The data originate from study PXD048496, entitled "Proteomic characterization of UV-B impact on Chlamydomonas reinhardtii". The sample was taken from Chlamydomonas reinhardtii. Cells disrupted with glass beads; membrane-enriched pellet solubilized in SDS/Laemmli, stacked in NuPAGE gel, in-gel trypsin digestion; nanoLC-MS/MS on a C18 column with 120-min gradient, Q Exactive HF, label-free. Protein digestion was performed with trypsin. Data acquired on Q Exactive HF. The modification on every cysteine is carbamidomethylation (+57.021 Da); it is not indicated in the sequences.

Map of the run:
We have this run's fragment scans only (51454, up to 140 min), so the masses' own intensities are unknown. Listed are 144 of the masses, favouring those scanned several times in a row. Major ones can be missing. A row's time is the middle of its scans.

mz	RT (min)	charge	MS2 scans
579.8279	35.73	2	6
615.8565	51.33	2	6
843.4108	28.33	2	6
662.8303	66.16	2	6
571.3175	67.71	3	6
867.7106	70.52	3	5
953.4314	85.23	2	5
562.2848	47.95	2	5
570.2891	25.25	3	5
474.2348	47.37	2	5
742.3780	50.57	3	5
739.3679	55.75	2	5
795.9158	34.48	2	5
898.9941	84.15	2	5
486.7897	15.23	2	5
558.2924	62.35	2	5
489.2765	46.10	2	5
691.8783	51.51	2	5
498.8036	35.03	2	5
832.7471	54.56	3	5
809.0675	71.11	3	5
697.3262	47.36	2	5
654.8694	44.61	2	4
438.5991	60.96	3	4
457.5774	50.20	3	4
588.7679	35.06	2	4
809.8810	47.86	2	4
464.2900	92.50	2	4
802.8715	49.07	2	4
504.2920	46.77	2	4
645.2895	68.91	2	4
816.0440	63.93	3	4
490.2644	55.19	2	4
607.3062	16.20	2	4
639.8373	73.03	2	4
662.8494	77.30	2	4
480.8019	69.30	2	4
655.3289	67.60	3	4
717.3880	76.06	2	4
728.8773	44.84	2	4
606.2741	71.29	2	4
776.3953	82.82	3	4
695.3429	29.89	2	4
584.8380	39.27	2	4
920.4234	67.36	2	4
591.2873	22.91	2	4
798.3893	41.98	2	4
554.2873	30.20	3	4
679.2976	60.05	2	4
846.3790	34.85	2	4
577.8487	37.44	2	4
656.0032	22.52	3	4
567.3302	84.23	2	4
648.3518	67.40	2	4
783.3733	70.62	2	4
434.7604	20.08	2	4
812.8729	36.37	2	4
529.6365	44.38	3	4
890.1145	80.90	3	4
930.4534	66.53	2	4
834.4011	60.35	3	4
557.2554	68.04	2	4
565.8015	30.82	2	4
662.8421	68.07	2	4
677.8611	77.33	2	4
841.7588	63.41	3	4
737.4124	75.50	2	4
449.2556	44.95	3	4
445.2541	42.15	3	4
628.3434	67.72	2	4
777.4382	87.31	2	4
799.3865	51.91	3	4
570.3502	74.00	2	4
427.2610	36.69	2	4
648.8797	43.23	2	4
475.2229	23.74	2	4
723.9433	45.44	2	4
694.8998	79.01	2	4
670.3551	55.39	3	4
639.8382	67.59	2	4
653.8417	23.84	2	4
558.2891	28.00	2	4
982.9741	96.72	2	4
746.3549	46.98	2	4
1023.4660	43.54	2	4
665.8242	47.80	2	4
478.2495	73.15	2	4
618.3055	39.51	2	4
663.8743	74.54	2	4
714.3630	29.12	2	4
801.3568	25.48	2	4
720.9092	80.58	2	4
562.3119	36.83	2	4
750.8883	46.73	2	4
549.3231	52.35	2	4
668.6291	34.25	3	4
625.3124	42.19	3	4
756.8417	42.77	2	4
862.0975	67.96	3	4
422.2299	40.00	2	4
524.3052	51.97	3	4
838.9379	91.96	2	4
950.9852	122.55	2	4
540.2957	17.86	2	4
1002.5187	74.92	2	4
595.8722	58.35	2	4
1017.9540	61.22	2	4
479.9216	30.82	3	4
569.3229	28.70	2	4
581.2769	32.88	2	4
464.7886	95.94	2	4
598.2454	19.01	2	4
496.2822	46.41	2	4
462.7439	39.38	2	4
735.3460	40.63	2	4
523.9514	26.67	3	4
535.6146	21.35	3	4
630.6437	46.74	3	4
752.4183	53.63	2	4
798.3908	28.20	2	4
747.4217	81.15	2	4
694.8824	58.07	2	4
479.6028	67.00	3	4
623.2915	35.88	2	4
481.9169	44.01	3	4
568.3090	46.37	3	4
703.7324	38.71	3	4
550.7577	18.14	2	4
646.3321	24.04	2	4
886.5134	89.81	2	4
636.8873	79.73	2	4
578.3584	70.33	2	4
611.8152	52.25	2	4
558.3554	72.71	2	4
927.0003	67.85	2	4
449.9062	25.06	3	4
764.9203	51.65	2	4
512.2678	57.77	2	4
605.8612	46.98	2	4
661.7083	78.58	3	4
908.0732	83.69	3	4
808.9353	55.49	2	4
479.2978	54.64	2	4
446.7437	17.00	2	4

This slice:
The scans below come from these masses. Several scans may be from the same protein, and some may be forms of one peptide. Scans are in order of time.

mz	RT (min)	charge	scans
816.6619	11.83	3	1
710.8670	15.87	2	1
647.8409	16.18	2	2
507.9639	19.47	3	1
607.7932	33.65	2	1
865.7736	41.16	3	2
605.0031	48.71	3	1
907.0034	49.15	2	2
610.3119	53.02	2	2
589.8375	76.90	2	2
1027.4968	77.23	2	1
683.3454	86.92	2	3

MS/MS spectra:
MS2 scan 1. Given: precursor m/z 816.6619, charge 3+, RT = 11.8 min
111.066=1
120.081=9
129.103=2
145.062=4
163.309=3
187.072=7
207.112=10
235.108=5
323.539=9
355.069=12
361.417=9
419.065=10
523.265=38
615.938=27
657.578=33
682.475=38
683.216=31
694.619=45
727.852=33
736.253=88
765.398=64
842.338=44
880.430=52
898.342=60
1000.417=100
Call: FSSGAGEEEGDEEDEDGGKGYQR
Confidence in the match: 0.60
Next best: none in contention
Source protein: rRNA-processing protein EFG1 (CHLRE_10g452600v5, A0A2K3DB94), if the peptide is right
Fragment matches: 120.081 = F immonium, 207.112 = a2, 235.108 = b2, 523.265 = y4, 765.398 = y7, 842.338 = y15²⁺, 880.430 = y8, 898.342 = y16-NH3²⁺

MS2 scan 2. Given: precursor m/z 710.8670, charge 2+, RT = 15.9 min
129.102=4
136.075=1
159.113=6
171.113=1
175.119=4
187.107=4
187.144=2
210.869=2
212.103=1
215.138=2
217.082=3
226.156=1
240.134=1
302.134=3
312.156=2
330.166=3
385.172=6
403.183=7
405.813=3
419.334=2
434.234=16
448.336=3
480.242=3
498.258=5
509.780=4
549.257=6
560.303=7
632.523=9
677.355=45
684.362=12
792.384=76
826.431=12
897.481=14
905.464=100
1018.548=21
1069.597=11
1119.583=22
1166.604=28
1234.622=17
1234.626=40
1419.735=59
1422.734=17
Call: SVDTLLDKDSATR
Confidence in the match: 0.99
Next best: none in contention
Source protein: Eukaryotic translation initiation factor 2 subunit beta (CHLRE_12g531550v5, A0A2K3D4U8)
Fragment matches: 159.113 = a2, 175.119 = y1, 187.107 = b2, 187.144 = int TL-CO, 215.138 = int TL, 217.082 = int DT, 302.134 = b3, 312.156 = int DTL-H2O, 330.166 = int DTL, 385.172 = b4-H2O, 403.183 = b4, 434.234 = y4, 498.258 = b5-H2O, 509.780 = y9²⁺, 549.257 = y5, 560.303 = y10²⁺, 677.355 = y6, 792.384 = y7, 905.464 = y8, 1018.548 = y9, 1234.626 = y11

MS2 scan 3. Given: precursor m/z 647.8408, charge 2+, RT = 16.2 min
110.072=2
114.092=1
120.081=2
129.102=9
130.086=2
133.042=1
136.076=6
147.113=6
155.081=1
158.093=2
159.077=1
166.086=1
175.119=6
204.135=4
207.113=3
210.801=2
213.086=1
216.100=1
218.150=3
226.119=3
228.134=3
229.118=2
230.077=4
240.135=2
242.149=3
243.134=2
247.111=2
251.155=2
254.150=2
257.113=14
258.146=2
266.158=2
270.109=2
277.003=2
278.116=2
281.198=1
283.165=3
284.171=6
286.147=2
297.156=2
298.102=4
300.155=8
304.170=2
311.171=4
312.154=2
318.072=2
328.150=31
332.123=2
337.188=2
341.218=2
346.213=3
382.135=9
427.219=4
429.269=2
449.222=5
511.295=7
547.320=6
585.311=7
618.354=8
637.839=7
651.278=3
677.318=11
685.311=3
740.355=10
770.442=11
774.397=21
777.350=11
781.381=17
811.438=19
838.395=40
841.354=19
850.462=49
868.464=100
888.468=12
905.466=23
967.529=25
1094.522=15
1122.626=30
Call: (ac)-VDAVGSQQALHK
Confidence in the match: 0.99
Next best: none in contention
Source protein: Uncharacterized protein (CHLRE_06g263800v5, A0A2K3DMX2)
Fragment matches: 110.072 = H immonium, 114.092 = a1, 129.102 = y1-H2O, 130.086 = y1-NH3, 147.113 = y1, 216.100 = int SQ, 228.134 = int AVG, 229.118 = a2, 257.113 = b2, 284.171 = y2, 300.155 = a3, 328.150 = b3, 427.219 = b4, 811.438 = y7, 868.464 = y8, 967.529 = y9

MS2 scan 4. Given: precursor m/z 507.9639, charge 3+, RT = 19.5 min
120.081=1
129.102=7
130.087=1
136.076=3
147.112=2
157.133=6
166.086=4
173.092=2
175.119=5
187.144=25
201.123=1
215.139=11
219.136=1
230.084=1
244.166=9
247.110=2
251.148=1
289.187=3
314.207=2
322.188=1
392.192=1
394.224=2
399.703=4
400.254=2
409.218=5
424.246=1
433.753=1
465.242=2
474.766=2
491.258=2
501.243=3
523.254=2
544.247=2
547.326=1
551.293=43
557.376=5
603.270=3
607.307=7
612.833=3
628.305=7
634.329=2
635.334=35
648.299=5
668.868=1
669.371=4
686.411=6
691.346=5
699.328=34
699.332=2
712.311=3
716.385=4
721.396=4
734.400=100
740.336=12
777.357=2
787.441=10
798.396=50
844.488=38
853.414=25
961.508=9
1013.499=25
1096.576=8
Call: AIIKPQYVDHIPK
Confidence in the match: 0.55
Next best: none in contention
Source protein: Uncharacterized protein (CHLRE_09g409350v5, A0A2K3DFI2), if the peptide is right
Fragment matches: 129.102 = y1-H2O, 130.087 = y1-NH3, 136.076 = Y immonium, 147.112 = y1, 157.133 = a2, 244.166 = y2, 491.258 = y8-H2O²⁺, 612.833 = y10²⁺, 669.371 = y11²⁺, 1096.576 = y9

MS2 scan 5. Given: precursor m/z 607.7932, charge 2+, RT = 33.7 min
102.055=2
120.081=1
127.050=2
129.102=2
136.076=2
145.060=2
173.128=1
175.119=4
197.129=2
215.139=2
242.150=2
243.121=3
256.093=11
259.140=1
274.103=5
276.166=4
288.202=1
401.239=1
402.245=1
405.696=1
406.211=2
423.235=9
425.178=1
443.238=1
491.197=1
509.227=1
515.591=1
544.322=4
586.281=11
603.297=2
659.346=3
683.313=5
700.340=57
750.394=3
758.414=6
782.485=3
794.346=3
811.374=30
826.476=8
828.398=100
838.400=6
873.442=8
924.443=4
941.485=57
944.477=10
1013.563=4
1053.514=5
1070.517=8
Call: GSELQNYFTR
Confidence in the match: 0.99
Next best: none in contention
Source protein: Uncharacterized protein (CHLRE_09g409350v5, A0A2K3DFI2)
Fragment matches: 102.055 = E immonium, 120.081 = F immonium, 127.050 = b2-H2O, 136.076 = Y immonium, 145.060 = b2, 175.119 = y1, 242.150 = int LQ, 256.093 = b3-H2O, 259.140 = y2-NH3, 274.103 = b3, 276.166 = y2, 405.696 = y6-H2O²⁺, 406.211 = y3-NH3, 423.235 = y3, 425.178 = int NYF, 683.313 = y5-NH3, 700.340 = y5, 811.374 = y6-NH3, 828.398 = y6, 941.485 = y7, 1070.517 = y8

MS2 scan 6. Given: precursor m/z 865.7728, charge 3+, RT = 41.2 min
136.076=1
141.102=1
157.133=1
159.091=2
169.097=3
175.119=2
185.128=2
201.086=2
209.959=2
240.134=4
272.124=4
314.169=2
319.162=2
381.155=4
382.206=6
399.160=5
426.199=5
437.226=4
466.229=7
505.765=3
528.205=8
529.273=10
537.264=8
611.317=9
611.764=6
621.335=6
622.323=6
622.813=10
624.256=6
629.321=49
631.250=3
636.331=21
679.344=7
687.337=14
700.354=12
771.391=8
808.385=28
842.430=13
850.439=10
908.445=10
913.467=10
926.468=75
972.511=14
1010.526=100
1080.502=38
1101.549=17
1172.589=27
Call: ALEGPPAPPAAEAAAEAAPAAAAPAAADGK
Confidence in the match: 0.90
Next best: none in contention
Source protein: Aminoacyl-transfer RNA synthetases class-II family profile domain-containing protein (CHLRE_02g142352v5, A0A2K3E417)
Fragment matches: 141.102 = int PA-CO, 157.133 = a2, 169.097 = int PA, 185.128 = b2, 201.086 = int AE, 240.134 = int PAA, 272.124 = int AAE, 314.169 = b3, 319.162 = y3, 382.206 = int PAAAA, 426.199 = int PAAAD, 466.229 = int PPAAE, 505.765 = y12²⁺, 537.264 = int PPAAEA, 611.317 = y7-H2O, 629.321 = y7, 636.331 = b7, 700.354 = y8, 771.391 = y9, 842.430 = y10, 913.467 = y11, 972.511 = b11, 1010.526 = y12, 1101.549 = b12, 1172.589 = b13

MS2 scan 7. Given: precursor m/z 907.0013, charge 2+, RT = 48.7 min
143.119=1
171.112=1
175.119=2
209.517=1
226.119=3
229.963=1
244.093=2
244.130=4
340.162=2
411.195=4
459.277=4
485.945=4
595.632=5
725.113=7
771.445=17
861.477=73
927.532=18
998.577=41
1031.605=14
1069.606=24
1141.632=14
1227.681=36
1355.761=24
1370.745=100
Call: AVLSSGASAAAGVGALAVAGGR
Confidence in the match: 0.90
Next best: none in contention
Source protein: Aminoacyl-transfer RNA synthetases class-II family profile domain-containing protein (CHLRE_02g142352v5, A0A2K3E417)
Fragment matches: 143.119 = a2, 171.112 = b2, 175.119 = y1, 771.445 = y9, 927.532 = y11, 998.577 = y12, 1069.606 = y13, 1227.681 = y15, 1355.761 = y17

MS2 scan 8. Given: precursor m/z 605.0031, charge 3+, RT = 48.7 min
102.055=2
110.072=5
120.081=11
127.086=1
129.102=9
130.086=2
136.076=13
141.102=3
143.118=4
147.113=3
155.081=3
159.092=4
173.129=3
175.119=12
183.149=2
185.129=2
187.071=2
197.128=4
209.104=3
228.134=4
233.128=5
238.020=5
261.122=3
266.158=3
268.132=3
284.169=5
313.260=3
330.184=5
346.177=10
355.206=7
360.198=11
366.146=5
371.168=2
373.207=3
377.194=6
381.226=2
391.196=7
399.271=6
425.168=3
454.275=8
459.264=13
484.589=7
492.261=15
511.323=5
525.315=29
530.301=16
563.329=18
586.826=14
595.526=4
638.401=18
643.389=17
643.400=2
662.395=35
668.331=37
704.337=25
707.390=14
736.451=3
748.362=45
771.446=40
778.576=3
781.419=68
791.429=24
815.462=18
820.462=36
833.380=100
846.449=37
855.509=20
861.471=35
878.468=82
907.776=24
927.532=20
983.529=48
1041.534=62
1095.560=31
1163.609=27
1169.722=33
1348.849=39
The same neutral mass as scan 7, at another charge and at about the same time. Shared peaks include that scan's y1, y9 and y11.
Call: AVLSSGASAAAGVGALAVAGGR
Confidence in the match: 0.90
Next best: none in contention
Source protein: Aminoacyl-transfer RNA synthetases class-II family profile domain-containing protein (CHLRE_02g142352v5, A0A2K3E417)
Fragment matches: 143.118 = a2, 175.119 = y1, 360.198 = y4, 459.264 = y5, 530.301 = y6, 643.389 = y7, 771.446 = y9, 927.532 = y11

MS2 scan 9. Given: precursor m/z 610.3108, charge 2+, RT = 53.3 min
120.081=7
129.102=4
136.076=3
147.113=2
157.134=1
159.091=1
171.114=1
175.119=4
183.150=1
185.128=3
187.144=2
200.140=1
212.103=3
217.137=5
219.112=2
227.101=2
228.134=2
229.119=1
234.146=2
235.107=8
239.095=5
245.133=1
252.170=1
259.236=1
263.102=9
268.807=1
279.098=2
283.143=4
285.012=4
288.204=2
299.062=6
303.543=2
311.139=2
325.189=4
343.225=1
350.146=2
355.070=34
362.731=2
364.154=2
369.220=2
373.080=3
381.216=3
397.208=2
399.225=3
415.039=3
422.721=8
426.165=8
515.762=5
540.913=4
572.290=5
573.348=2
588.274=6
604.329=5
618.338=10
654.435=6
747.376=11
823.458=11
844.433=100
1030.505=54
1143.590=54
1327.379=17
Call: DFLPEQMAIR
Confidence in the match: 0.99
Next best: none in contention
Source protein: Aminoacyl-transfer RNA synthetases class-II family profile domain-containing protein (CHLRE_02g142352v5, A0A2K3E417)
Fragment matches: 120.081 = F immonium, 175.119 = y1, 235.107 = a2, 263.102 = b2, 288.204 = y2, 422.721 = y7²⁺, 618.338 = y5, 747.376 = y6, 844.433 = y7

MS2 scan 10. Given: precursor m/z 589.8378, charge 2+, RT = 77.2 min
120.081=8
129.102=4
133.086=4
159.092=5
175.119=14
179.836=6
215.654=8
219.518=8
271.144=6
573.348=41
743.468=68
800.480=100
Call: (pyro)-QVAPGGIVIWR
Confidence in the match: 0.90
Next best: none in contention
Source protein: Betaine lipid synthase (BTA1, Q6DN05)
Fragment matches: 159.092 = W immonium, 175.119 = y1, 573.348 = y4, 743.468 = y6, 800.480 = y7

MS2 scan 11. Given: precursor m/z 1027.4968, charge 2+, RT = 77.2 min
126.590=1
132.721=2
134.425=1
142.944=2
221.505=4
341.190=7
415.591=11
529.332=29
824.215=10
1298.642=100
Call: IFTDYDPEWEIDPATIK as its M+1 isotope
Confidence in the match: 0.60
Next best: none in contention
Source protein: Protein kinase domain-containing protein (CHLRE_12g507750v5, A0A2K3D2U5), if the peptide is right
Fragment matches: 529.332 = y5, 1298.642 = y11

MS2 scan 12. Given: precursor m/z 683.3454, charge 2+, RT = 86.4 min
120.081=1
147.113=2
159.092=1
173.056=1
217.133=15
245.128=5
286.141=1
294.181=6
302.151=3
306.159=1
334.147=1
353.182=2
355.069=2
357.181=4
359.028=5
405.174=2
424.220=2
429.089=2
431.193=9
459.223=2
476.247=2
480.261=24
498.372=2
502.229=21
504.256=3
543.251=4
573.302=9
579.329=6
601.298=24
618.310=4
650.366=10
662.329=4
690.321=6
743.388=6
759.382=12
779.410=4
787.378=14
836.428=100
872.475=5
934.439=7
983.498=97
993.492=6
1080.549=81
Call: not identified

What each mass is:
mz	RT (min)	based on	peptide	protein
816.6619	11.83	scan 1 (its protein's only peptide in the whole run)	FSSGAGEEEGDEEDEDGGKGYQR (uncertain)	rRNA-processing protein EFG1 (A0A2K3DB94), if the peptide is right (rests on one peptide)
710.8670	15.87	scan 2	SVDTLLDKDSATR	Eukaryotic translation initiation factor 2 subunit beta (A0A2K3D4U8)
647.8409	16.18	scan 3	(ac)-VDAVGSQQALHK	Uncharacterized protein (A0A2K3DMX2)
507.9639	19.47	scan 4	AIIKPQYVDHIPK (uncertain)	Uncharacterized protein (A0A2K3DFI2), if the peptide is right
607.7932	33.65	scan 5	GSELQNYFTR	Uncharacterized protein (A0A2K3DFI2)
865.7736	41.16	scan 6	ALEGPPAPPAAEAAAEAAPAAAAPAAADGK	Aminoacyl-transfer RNA synthetases class-II family profile domain-containing protein (A0A2K3E417)
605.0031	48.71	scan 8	AVLSSGASAAAGVGALAVAGGR	Aminoacyl-transfer RNA synthetases class-II family profile domain-containing protein (A0A2K3E417)
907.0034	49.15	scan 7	AVLSSGASAAAGVGALAVAGGR	Aminoacyl-transfer RNA synthetases class-II family profile domain-containing protein (A0A2K3E417)
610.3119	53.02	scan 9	DFLPEQMAIR	Aminoacyl-transfer RNA synthetases class-II family profile domain-containing protein (A0A2K3E417)
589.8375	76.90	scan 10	(pyro)-QVAPGGIVIWR	BTA1
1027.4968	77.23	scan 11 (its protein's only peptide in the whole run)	IFTDYDPEWEIDPATIK as its M+1 isotope (uncertain)	Protein kinase domain-containing protein (A0A2K3D2U5), if the peptide is right (rests on one peptide)
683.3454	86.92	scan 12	unlabelled	-

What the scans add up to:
- Scans 6, 7, 8 and 9: 3 peptides of Aminoacyl-transfer RNA synthetases class-II family profile domain-containing protein (CHLRE_02g142352v5, A0A2K3E417). These scans cover residues 187-208, 435-464 and 578-587 of its 912 residues.